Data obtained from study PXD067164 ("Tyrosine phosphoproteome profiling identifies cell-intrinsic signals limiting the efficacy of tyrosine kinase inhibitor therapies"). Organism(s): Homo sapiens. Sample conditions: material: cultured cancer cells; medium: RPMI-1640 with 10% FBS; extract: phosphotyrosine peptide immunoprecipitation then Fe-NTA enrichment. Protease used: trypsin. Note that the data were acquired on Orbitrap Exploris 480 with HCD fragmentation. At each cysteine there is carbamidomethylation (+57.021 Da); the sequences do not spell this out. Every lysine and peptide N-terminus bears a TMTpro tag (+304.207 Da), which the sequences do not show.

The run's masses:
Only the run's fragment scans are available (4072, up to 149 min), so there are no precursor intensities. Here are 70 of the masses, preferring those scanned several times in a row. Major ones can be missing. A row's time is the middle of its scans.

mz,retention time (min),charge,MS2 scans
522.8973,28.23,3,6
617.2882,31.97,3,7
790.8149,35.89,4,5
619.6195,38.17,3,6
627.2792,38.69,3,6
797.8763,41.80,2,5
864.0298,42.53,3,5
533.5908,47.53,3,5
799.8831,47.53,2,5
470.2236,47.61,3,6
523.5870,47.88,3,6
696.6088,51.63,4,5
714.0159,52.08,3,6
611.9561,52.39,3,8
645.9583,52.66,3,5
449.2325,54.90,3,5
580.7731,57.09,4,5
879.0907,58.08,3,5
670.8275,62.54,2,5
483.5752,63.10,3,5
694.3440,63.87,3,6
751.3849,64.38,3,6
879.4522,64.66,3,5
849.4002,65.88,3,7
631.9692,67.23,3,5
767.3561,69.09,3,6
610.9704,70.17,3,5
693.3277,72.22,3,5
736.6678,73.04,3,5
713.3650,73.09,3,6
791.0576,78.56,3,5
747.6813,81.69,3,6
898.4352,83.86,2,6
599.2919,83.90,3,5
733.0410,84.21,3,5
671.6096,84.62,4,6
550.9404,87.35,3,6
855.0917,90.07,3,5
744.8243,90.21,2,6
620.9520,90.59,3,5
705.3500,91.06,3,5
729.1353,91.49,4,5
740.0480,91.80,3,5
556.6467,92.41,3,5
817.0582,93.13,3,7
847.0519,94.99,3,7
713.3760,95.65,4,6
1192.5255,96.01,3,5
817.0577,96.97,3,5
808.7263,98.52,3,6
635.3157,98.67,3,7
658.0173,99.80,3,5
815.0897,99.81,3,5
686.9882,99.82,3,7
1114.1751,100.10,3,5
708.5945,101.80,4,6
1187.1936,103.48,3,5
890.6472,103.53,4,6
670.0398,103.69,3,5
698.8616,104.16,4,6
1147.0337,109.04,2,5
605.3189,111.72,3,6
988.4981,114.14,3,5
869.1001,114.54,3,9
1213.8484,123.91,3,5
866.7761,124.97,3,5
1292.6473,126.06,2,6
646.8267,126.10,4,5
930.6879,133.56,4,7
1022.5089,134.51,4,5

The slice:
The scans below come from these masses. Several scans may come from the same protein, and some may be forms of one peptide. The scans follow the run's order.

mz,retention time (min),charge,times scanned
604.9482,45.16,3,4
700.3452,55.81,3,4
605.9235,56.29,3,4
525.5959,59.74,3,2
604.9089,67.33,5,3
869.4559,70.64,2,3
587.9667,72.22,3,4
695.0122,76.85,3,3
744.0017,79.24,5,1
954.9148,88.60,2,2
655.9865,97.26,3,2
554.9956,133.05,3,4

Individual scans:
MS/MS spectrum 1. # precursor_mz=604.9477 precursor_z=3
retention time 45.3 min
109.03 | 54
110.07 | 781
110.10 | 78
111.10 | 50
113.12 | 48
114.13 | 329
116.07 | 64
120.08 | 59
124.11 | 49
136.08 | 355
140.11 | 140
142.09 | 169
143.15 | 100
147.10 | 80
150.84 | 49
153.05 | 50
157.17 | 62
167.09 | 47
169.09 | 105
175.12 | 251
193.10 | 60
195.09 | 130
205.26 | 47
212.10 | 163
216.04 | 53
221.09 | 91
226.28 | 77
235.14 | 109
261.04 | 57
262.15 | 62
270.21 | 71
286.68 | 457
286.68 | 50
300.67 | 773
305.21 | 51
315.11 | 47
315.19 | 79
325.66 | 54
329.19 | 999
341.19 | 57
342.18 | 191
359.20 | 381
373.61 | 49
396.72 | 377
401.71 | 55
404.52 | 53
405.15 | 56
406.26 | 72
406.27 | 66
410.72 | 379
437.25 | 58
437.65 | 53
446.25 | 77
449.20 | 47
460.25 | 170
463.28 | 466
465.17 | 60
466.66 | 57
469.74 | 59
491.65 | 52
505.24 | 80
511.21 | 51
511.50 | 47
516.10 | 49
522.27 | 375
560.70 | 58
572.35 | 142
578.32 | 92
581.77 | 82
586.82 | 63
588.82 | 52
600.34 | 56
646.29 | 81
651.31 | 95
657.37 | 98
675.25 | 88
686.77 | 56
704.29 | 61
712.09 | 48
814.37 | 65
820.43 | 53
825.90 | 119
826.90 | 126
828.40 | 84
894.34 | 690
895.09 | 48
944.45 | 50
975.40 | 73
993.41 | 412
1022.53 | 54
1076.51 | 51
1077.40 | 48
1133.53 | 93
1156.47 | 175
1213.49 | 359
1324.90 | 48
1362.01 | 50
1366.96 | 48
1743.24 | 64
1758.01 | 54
Fragment matches:
  329.19 b_4^2
  110.07 imm H
  300.67 b_3^2
  894.34 y_6
  463.28 b_2
  993.41 y_7
  359.20 y_3
  410.72 b_5^2
  522.27 y_4
  1213.49 y_9
  136.08 imm Y
  175.12 y_1
  342.18 y_3-17
  1156.47 y_8
  460.25 b_6^2
  572.35 a_3
  195.09 int. GH
  657.37 b_4
  651.31 y_5
  221.09 int. GY
  581.77 b_7^2
  646.29 b_8^2
  505.24 y_4-17
  975.40 y_7-18
  406.26 b_1
  262.15 y_2
  704.29 y_11^2
  193.10 int. GY-28
  341.19 y_3-18
  600.34 b_3
  401.71 b_5-18^2
  216.04 imm Y(ph)
  820.43 b_5
  305.21 cleaved tag
  167.09 int. GH-28
Top hit: TGHGYVY[Phospho]EYPSR, probability 99%
Source protein: Enhancer of filamentation 1 (NEDD9, Q14511)

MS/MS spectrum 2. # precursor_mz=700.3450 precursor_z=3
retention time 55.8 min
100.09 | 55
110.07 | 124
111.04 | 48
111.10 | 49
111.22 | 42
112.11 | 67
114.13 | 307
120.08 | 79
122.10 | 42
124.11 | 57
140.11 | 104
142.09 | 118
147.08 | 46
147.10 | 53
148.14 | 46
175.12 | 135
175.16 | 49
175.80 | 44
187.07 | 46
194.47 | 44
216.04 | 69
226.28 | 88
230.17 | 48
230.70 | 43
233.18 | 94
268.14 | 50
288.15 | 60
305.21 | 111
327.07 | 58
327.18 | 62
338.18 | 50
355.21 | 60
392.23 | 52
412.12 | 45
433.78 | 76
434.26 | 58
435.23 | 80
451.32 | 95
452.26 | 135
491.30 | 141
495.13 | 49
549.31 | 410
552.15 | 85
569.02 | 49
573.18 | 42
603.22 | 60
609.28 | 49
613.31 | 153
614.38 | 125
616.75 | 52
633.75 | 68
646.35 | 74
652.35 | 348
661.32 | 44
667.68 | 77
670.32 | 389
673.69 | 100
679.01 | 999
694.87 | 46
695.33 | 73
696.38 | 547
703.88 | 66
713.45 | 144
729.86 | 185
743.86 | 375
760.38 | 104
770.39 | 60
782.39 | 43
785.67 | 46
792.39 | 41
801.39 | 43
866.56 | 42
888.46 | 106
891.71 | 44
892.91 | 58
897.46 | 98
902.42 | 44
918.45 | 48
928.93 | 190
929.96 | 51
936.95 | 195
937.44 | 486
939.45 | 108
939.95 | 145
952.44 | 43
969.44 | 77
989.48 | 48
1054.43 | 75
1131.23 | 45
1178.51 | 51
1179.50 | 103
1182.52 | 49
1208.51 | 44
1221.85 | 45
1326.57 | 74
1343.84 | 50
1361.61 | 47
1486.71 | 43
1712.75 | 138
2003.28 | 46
Fragment matches:
  679.01 prec-64^3
  696.38 y_6-64
  549.31 y_5-64
  670.32 b_5^2
  743.86 b_6^2
  613.31 y_5
  491.30 b_3^2
  452.26 y_4-64
  175.12 y_1
  305.21 cleaved tag
  760.38 y_6
  120.08 imm F
  667.68 prec-98^3
  433.78 b_2^2
  1054.43 y_8-64
  216.04 imm Y(ph)
  355.21 y_3-64
  434.26 b_1
  661.32 b_5-18^2
  1486.71 b_6
  866.56 b_2
  792.39 b_7^2
Top hit: EKDY[Phospho]DFPPPM[Oxidation]R, probability 99%
Source protein: Enhancer of filamentation 1 (NEDD9, Q14511)

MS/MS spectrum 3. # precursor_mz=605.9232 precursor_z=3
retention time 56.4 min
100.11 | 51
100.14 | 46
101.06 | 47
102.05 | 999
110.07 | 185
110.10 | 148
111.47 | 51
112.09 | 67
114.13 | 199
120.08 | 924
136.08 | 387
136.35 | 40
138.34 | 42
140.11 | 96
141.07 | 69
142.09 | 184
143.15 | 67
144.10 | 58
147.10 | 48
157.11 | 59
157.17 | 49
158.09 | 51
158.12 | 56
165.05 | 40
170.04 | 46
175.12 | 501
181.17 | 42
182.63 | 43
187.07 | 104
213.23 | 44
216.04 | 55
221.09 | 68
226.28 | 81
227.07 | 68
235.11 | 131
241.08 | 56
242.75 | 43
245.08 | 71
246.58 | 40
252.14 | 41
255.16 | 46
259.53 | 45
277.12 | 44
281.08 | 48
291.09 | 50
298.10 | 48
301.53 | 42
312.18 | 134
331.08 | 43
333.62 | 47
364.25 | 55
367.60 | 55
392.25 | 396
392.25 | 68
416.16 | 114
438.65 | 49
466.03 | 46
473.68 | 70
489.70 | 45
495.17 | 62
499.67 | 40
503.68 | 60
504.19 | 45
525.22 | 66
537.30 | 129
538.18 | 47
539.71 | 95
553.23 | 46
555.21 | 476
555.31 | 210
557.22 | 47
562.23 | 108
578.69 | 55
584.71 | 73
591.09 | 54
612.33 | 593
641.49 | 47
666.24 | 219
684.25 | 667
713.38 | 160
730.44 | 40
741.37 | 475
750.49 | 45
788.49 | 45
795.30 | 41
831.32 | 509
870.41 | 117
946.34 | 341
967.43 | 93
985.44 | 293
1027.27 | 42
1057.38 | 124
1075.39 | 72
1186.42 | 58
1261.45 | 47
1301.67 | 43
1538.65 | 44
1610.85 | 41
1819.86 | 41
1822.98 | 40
Fragment matches:
  102.05 imm E
  120.08 imm F
  684.25 y_4
  612.33 b_3
  831.32 y_5
  175.12 y_1
  555.21 y_3
  741.37 b_4
  392.25 b_1
  136.08 imm Y
  946.34 y_6
  985.44 b_6
  666.24 y_4-18
  555.31 b_2
  110.07 imm H
  713.38 a_4
  312.18 y_2
  537.30 b_2-18
  1057.38 y_7-18
  870.41 b_5
  416.16 y_5^2
  187.07 int. GE
  967.43 b_6-18
  1075.39 y_7
  245.08 int. ED
  473.68 y_6^2
  221.09 int. YG
  227.07 int. ED-18
  112.09 imm R-17
  157.11 y_1-18
  1186.42 y_8-18
  216.04 imm Y(ph)
  364.25 a_1
  158.09 y_1-17
  538.18 y_3-17
  1261.45 y_9
  333.62 y_4-18^2
  277.12 int. FE
Top hit: SYGEEDFEY[Phospho]HR, probability 99%
Source protein: Anion exchange protein 2 (SLC4A2, P04920)

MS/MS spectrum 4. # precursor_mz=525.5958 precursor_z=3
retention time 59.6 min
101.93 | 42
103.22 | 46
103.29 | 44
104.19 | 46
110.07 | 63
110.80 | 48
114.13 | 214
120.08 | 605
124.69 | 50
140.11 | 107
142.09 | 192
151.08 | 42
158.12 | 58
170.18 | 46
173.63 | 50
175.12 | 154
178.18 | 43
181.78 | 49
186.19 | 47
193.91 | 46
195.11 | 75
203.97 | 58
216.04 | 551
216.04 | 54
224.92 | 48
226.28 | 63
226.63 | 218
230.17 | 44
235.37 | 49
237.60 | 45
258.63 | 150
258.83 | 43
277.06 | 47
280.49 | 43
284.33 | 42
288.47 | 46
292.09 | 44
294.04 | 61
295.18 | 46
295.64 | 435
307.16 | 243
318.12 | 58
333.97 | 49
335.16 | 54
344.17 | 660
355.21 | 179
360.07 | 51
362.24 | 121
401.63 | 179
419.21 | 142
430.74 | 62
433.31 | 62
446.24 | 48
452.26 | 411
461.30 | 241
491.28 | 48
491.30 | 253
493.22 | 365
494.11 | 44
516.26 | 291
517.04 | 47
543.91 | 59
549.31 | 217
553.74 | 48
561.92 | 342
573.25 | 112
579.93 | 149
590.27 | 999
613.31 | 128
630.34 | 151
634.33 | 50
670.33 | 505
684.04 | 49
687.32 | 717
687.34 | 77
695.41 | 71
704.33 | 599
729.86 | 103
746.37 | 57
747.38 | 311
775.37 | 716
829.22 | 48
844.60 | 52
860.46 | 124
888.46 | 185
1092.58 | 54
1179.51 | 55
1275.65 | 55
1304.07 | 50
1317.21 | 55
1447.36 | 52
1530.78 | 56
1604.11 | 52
Fragment matches:
  590.27 y_5
  687.32 y_6
  775.37 b_4
  344.17 y_6^2
  704.33 b_3
  216.04 imm Y(ph)
  295.64 y_5^2
  493.22 y_4
  747.38 a_4
  461.30 b_2
  888.46 b_5
  175.12 y_1
  860.46 a_5
  362.24 b_1
  573.25 y_5-17
  433.31 a_2
  318.12 y_2-17
  335.16 y_6-18^2
Top hit: GVY[Phospho]AIPPSACR, probability 99%
Source protein: Enhancer of filamentation 1 (NEDD9, Q14511)

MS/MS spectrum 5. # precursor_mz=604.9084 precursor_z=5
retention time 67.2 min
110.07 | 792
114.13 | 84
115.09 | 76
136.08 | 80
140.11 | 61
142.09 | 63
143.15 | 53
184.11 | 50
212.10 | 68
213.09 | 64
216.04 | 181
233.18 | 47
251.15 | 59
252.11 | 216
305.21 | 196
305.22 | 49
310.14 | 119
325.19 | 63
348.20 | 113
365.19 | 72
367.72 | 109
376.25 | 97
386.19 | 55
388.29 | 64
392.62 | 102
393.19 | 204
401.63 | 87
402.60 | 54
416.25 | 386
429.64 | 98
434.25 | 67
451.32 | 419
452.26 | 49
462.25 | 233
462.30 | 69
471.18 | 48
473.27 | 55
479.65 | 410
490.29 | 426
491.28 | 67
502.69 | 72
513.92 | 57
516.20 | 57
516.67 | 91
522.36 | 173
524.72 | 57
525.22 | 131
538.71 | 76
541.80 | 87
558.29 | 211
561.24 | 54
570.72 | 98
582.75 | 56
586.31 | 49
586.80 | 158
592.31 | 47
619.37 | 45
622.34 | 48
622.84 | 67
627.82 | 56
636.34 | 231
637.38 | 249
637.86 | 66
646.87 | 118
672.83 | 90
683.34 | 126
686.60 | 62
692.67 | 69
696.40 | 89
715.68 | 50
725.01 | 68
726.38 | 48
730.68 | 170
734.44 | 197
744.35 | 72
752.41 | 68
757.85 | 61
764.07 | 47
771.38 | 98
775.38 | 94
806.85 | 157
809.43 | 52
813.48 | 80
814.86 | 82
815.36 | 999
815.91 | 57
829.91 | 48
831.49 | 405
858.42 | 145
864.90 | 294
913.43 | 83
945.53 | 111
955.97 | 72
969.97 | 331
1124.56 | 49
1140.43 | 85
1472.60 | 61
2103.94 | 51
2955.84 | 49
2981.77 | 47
Fragment matches:
  815.36 b_11^2
  110.07 imm H
  490.29 b_2
  451.32 y_1
  831.49 y_5
  416.25 y_5^2
  969.97 b_14^2
  864.90 b_12^2
  637.38 y_3
  462.25 int. PLHN
  636.34 b_9^2
  252.11 int. HN
  558.29 b_7^2
  734.44 y_4
  305.21 cleaved tag
  216.04 imm Y(ph)
  522.36 y_2
  730.68 b_16^3
  586.80 b_8^2
  806.85 b_11-17^2
  310.14 int. PPD
  646.87 y_9^2
  348.20 int. PLH
  945.53 y_6
  367.72 y_4^2
  376.25 b_1
  696.40 y_10^2
  541.80 y_7^2
  913.43 b_13^2
  136.08 imm Y
  813.48 y_5-18
  365.19 int. LHN
  692.67 b_15^3
  462.30 a_2
  212.10 int. NP
  637.86 y_9-18^2
  213.09 int. PD
  757.85 b_10^2
  251.15 int. LH
  627.82 b_9-17^2
  473.27 y_6^2
  184.11 int. NP-28
  619.37 y_3-18
Top hit: ANPQERDGVY[Phospho]DVPLHNPPDAK, probability 99%
Source protein: Enhancer of filamentation 1 (NEDD9, Q14511)

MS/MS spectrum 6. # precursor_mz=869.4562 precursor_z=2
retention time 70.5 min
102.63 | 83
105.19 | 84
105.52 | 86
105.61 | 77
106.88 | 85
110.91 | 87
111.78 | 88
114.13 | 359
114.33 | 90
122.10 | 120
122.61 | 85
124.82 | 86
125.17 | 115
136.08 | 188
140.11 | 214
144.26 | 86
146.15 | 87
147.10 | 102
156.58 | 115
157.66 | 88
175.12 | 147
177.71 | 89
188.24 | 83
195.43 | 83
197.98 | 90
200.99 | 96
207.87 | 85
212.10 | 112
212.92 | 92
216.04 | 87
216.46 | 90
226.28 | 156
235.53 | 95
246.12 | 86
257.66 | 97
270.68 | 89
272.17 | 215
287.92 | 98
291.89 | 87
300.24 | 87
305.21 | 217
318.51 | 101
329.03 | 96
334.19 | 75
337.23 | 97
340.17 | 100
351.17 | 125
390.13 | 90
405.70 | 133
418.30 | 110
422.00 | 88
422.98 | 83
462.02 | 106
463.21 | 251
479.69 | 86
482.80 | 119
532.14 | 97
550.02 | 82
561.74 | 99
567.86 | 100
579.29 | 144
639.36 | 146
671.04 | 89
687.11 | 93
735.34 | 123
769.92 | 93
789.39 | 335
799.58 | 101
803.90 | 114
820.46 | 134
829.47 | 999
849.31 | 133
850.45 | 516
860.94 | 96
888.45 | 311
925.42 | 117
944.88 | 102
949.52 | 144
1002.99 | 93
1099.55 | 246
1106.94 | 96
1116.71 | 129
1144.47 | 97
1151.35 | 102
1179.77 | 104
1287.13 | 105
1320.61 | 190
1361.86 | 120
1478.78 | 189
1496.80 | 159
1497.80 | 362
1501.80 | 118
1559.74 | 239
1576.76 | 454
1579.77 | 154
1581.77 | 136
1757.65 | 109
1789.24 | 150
Fragment matches:
  850.45 y_8
  789.39 b_3
  888.45 b_4
  1099.55 b_6
  305.21 cleaved tag
  272.17 y_2
  1320.61 y_11
  136.08 imm Y
  175.12 y_1
  639.36 y_6
  579.29 int. PNPQAA
  949.52 y_9
  820.46 prec-98^2
  418.30 b_1
  860.94 prec-17^2
  216.04 imm Y(ph)
Top hit: LY[Phospho]QVPNPQAAPR, probability 99%
Source protein: Enhancer of filamentation 1 (NEDD9, Q14511)

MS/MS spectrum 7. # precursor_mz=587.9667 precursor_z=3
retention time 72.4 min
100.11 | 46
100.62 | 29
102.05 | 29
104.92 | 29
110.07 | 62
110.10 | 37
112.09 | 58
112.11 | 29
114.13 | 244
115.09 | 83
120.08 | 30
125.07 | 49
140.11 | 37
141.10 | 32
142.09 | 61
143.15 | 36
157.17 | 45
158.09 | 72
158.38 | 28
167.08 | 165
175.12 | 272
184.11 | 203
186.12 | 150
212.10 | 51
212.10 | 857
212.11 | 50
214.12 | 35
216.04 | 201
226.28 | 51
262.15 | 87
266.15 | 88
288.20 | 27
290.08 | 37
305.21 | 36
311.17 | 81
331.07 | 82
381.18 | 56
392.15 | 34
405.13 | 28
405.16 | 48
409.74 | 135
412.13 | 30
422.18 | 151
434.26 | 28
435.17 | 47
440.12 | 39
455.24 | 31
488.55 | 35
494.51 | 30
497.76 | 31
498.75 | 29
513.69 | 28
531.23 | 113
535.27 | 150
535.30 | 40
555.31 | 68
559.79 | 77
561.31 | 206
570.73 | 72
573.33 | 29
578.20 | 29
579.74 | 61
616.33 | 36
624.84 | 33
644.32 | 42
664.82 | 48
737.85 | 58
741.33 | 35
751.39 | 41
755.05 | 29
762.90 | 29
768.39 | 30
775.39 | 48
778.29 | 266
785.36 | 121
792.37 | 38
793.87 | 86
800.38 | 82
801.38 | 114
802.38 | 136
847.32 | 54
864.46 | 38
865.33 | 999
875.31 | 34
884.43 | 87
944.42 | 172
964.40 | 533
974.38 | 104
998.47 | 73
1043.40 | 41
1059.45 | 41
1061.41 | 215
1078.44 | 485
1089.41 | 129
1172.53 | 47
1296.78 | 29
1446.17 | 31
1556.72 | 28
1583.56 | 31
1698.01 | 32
Fragment matches:
  175.12 y_1
  216.04 imm Y(ph)
  944.42 y_7
  409.74 b_4^2
  531.23 y_3
  559.79 b_7^2
  158.09 y_1-17
  555.31 prec-98^3
  112.09 imm R-17
  737.85 b_9^2
  664.82 y_10^2
  1172.53 y_9
  644.32 y_4
  1059.45 y_8
  616.33 b_8^2
  305.21 cleaved tag
  741.33 y_5-17
  102.05 imm E
  573.33 b_2-17
  434.26 b_1
  288.20 y_2
Top hit: ERLDGENIY[Phospho]IR, probability 90%
Source protein: Protein 4.1 (EPB41, P11171)

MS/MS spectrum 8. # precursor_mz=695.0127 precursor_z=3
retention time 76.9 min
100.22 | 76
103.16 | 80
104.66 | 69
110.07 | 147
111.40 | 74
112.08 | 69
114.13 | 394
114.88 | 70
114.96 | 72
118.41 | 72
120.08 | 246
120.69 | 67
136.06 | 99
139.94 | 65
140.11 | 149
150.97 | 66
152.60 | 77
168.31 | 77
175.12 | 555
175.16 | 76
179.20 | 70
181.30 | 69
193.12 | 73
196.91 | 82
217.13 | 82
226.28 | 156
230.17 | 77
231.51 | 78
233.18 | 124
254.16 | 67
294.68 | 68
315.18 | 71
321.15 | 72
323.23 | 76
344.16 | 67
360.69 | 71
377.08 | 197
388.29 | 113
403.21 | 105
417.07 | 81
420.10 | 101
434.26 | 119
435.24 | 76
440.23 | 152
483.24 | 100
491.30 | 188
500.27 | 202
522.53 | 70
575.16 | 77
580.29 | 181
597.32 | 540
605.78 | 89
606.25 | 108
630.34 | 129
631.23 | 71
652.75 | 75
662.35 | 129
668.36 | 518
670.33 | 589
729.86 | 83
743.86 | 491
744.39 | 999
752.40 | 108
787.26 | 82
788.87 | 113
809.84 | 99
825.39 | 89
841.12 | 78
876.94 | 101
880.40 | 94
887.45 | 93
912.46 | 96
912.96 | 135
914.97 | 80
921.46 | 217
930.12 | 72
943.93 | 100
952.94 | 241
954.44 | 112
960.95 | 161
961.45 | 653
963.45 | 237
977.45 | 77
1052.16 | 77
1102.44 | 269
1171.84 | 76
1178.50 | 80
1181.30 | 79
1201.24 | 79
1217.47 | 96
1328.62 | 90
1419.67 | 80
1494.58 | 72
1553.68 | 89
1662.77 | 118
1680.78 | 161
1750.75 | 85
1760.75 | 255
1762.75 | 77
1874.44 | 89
Compared with scan 2, this peptide measures about 16.00 Da lighter. Recurring here: scan 2's b_1, b_3^2, b_5^2, b_6^2 and y_1. Moved by the same mass: that scan's y_5 to 597.32, y_6 to 744.39.
Fragment matches:
  744.39 y_6
  670.33 b_5^2
  175.12 y_1
  597.32 y_5
  743.86 b_6^2
  1102.44 y_8
  120.08 imm F
  500.27 y_4
  491.30 b_3^2
  580.29 y_5-17
  662.35 prec-98^3
  434.26 b_1
  403.21 y_3
  483.24 y_4-17
  1217.47 y_9
  825.39 y_10^2
Top hit: EKDY[Phospho]DFPPPMR, probability 99%
Source protein: Enhancer of filamentation 1 (NEDD9, Q14511)

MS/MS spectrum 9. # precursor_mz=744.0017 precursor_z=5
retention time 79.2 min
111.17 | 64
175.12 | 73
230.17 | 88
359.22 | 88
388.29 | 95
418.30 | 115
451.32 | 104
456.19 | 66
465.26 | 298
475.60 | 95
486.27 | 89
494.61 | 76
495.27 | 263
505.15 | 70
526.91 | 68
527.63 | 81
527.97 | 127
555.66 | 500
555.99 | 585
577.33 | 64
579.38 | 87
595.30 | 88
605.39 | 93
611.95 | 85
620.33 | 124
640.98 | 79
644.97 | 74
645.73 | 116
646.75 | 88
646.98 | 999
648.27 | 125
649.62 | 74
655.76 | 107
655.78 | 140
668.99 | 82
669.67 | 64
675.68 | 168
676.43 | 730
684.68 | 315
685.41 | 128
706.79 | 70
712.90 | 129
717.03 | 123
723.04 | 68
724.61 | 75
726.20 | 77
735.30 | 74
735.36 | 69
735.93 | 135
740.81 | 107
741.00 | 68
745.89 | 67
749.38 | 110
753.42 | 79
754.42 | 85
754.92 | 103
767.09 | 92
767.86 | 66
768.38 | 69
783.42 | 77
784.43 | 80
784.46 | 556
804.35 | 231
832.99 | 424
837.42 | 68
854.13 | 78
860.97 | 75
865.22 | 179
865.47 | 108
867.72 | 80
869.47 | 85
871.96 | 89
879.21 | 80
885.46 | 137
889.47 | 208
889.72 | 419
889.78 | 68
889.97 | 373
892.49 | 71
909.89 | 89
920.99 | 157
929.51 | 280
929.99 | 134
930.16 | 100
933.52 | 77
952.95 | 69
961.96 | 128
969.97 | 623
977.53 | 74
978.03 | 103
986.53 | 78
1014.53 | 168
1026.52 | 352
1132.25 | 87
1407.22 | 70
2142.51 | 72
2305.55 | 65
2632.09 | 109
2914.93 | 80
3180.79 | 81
Fragment matches:
  646.98 b_14^3
  676.43 y_4
  969.97 b_14^2
  555.99 y_10^3 M+1
  784.46 y_9^2
  555.66 y_10^3
  832.99 y_10^2
  1026.52 b_15^2
  684.68 b_15^3
  465.26 b_6^2
  929.51 b_6
  735.93 y_8^2
  712.90 b_10^2
  685.41 y_7^2
  527.97 b_12^3 M+1
  717.03 b_16^3
  749.38 b_17^3
  451.32 y_1
  475.60 b_10^3
  605.39 y_6^2
  359.22 b_4^2
  579.38 y_3
  527.63 b_12^3
  494.61 b_11^3
  892.49 int. PTCTK
  456.19 int. PPTC
Top hit: QAGRPDLRPEGVY[Phospho]DIPPTCTKPAGK, probability 99%
Source protein: Enhancer of filamentation 1 (NEDD9, Q14511)

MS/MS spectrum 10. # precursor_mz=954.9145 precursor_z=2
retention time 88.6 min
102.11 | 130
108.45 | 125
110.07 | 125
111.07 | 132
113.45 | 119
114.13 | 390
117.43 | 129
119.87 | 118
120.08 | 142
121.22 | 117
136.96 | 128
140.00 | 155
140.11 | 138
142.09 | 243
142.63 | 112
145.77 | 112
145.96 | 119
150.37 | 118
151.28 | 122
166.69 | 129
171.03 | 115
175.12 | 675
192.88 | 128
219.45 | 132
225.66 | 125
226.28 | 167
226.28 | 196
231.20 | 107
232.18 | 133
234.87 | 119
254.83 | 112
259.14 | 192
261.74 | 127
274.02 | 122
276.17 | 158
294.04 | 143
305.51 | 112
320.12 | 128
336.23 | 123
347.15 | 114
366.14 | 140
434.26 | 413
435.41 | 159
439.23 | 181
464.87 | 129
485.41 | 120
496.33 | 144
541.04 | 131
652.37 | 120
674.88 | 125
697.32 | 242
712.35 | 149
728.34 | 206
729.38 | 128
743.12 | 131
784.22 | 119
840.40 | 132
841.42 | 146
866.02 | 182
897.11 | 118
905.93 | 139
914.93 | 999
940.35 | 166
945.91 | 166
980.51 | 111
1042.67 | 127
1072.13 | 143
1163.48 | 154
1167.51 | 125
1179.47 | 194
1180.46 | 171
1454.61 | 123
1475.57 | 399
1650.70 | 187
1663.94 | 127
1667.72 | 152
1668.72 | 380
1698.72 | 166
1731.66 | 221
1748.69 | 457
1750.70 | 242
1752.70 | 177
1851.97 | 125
Fragment matches:
  175.12 y_1
  434.26 b_1
  1475.57 y_10
  1179.47 y_8-18
  1180.46 y_8-17
  945.91 prec-18^2
  712.35 b_3
  905.93 prec-98^2
Top hit: EDYTRY[Phospho]NQLS[Phospho]R, probability 80%; EDYT[Phospho]RY[Phospho]NQLSR, probability 10%
Source protein: U3 small nucleolar ribonucleoprotein protein IMP3 (IMP3, Q9NV31)

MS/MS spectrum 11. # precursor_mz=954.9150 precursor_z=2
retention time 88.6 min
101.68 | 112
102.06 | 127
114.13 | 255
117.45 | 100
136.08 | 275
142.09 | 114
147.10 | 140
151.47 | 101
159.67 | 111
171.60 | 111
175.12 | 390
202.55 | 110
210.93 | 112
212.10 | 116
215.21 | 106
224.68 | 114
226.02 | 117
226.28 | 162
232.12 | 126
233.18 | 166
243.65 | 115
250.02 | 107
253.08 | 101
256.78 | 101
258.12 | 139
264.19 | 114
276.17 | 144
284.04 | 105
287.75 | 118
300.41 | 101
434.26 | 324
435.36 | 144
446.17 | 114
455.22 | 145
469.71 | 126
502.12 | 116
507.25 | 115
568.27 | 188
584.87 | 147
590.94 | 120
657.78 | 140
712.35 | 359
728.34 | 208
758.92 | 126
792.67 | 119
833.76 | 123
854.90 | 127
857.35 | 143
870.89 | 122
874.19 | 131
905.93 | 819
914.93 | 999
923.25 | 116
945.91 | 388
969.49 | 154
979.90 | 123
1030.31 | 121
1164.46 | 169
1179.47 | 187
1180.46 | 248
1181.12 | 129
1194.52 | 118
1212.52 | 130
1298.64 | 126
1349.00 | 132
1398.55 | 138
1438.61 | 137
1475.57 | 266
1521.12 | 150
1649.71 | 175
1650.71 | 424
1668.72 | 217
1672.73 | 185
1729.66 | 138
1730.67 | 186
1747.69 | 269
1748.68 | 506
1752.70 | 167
Fragment matches:
  905.93 prec-98^2
  175.12 y_1
  945.91 prec-18^2
  712.35 b_3
  434.26 b_1
  136.08 imm Y
  1475.57 y_10
  1180.46 y_8-17
  1179.47 y_8-18
  1212.52 b_6
  102.06 imm E
  1194.52 b_6-18
Top hit: EDYTRY[Phospho]NQLS[Phospho]R, probability 95%
Source protein: U3 small nucleolar ribonucleoprotein protein IMP3 (IMP3, Q9NV31)

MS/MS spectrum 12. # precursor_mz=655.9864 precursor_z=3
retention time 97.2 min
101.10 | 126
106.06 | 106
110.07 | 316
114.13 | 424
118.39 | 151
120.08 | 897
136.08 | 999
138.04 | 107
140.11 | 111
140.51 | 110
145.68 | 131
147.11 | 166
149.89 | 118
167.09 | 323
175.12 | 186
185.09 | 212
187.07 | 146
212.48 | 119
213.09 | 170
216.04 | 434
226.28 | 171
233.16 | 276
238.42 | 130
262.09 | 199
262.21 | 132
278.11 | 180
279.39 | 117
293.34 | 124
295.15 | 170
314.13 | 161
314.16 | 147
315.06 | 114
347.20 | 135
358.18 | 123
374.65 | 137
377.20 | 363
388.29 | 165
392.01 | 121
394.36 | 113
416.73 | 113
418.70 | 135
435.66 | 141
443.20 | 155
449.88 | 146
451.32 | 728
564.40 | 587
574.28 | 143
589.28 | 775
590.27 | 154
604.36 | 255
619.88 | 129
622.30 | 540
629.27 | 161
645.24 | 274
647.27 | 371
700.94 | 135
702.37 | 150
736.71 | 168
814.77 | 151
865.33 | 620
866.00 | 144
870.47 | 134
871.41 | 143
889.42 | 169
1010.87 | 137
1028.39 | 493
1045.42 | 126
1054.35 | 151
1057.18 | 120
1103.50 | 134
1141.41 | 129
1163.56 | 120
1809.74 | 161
Fragment matches:
  136.08 imm Y
  451.32 y_1
  865.33 b_4
  564.40 y_2
  622.30 b_3
  1028.39 b_5
  216.04 imm Y(ph)
Top hit: DSDY[Phospho]YNM[Oxidation]LLK, probability 90%
Source protein: AP-2 complex subunit beta (AP2B1, P63010)

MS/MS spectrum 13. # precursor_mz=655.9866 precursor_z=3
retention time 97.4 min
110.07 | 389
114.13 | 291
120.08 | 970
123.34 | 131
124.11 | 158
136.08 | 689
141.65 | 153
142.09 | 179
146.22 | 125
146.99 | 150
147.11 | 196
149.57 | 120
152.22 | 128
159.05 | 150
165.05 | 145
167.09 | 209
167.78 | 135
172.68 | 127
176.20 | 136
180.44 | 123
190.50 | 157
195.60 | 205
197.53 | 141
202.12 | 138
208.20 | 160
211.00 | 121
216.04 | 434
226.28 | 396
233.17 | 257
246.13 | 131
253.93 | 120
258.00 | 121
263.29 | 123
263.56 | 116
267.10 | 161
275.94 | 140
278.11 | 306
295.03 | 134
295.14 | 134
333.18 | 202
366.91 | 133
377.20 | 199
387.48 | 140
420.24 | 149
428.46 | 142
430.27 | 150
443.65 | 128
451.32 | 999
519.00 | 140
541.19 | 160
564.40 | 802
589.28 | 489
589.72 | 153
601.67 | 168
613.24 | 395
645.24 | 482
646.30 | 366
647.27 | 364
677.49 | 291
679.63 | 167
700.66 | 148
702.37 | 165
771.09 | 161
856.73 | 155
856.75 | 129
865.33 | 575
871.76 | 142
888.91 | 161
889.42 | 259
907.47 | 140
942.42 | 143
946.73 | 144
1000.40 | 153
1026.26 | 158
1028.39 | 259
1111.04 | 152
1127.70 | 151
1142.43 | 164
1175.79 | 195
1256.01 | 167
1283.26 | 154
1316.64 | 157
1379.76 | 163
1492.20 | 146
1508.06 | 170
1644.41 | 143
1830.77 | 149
Same precursor as scan 12 and at about the same time. Recurring here: scan 12's b_4, b_5, y_1 and y_2.
Fragment matches:
  451.32 y_1
  564.40 y_2
  136.08 imm Y
  865.33 b_4
  216.04 imm Y(ph)
  677.49 y_3
  1028.39 b_5
  1142.43 b_6
  1000.40 a_5
  420.24 b_1
Top hit: DSDY[Phospho]YNM[Oxidation]LLK, probability 98%
Source protein: AP-2 complex subunit beta (AP2B1, P63010)

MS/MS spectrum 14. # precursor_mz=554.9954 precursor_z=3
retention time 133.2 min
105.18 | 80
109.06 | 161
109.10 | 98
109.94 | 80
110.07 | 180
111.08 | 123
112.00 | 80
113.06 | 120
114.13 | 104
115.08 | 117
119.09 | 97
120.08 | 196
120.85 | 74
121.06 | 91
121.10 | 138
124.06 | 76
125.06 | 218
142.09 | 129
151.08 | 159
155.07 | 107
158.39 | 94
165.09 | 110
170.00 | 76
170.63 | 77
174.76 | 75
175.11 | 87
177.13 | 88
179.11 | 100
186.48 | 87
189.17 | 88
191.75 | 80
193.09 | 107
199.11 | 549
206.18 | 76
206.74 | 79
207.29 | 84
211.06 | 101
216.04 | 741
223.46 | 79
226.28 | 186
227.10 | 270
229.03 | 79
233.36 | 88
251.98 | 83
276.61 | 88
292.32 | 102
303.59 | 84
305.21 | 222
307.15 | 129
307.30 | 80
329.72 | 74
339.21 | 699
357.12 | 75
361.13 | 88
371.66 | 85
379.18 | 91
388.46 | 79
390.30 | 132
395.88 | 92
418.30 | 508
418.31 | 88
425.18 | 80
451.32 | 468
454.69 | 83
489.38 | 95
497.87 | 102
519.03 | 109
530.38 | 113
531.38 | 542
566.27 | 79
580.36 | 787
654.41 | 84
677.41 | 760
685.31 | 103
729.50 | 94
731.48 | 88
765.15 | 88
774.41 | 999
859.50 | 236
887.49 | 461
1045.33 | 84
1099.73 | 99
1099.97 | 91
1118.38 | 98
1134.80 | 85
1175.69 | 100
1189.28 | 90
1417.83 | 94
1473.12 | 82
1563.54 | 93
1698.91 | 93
Fragment matches:
  774.41 b_3
  580.36 y_2
  677.41 y_3
  216.04 imm Y(ph)
  339.21 y_3^2
  531.38 b_2
  418.30 b_1
  451.32 y_1
  887.49 b_4
  859.50 a_4
  305.21 cleaved tag
  390.30 a_1
Top hit: LIY[Phospho]LVPEK, probability 99%
Source protein: Intersectin-2 (ITSN2, Q9NZM3)

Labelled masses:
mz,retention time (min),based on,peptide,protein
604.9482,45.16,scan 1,TGHGYVY[Phospho]EYPSR,NEDD9
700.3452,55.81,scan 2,EKDY[Phospho]DFPPPM[Oxidation]R,NEDD9
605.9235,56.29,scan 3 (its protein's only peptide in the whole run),SYGEEDFEY[Phospho]HR,SLC4A2 (rests on one peptide)
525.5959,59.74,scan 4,GVY[Phospho]AIPPSACR,NEDD9
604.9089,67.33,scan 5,ANPQERDGVY[Phospho]DVPLHNPPDAK,NEDD9
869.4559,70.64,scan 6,LY[Phospho]QVPNPQAAPR,NEDD9
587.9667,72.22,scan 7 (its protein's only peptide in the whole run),ERLDGENIY[Phospho]IR,EPB41 (rests on one peptide)
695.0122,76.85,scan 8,EKDY[Phospho]DFPPPMR,NEDD9
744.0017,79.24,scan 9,QAGRPDLRPEGVY[Phospho]DIPPTCTKPAGK,NEDD9
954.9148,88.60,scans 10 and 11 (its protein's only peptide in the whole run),EDYTRY[Phospho]NQLS[Phospho]R,IMP3 (rests on one peptide)
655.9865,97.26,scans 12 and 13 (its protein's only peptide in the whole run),DSDY[Phospho]YNM[Oxidation]LLK,AP2B1 (rests on one peptide)
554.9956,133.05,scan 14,LIY[Phospho]LVPEK,ITSN2

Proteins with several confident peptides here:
- Scans 1, 2, 4, 5, 6, 8 and 9: 6 peptides of Enhancer of filamentation 1 (NEDD9, Q14511). These scans cover residues 91-102, 160-171, 221-231, 238-273 and 336-356 of its 834 residues.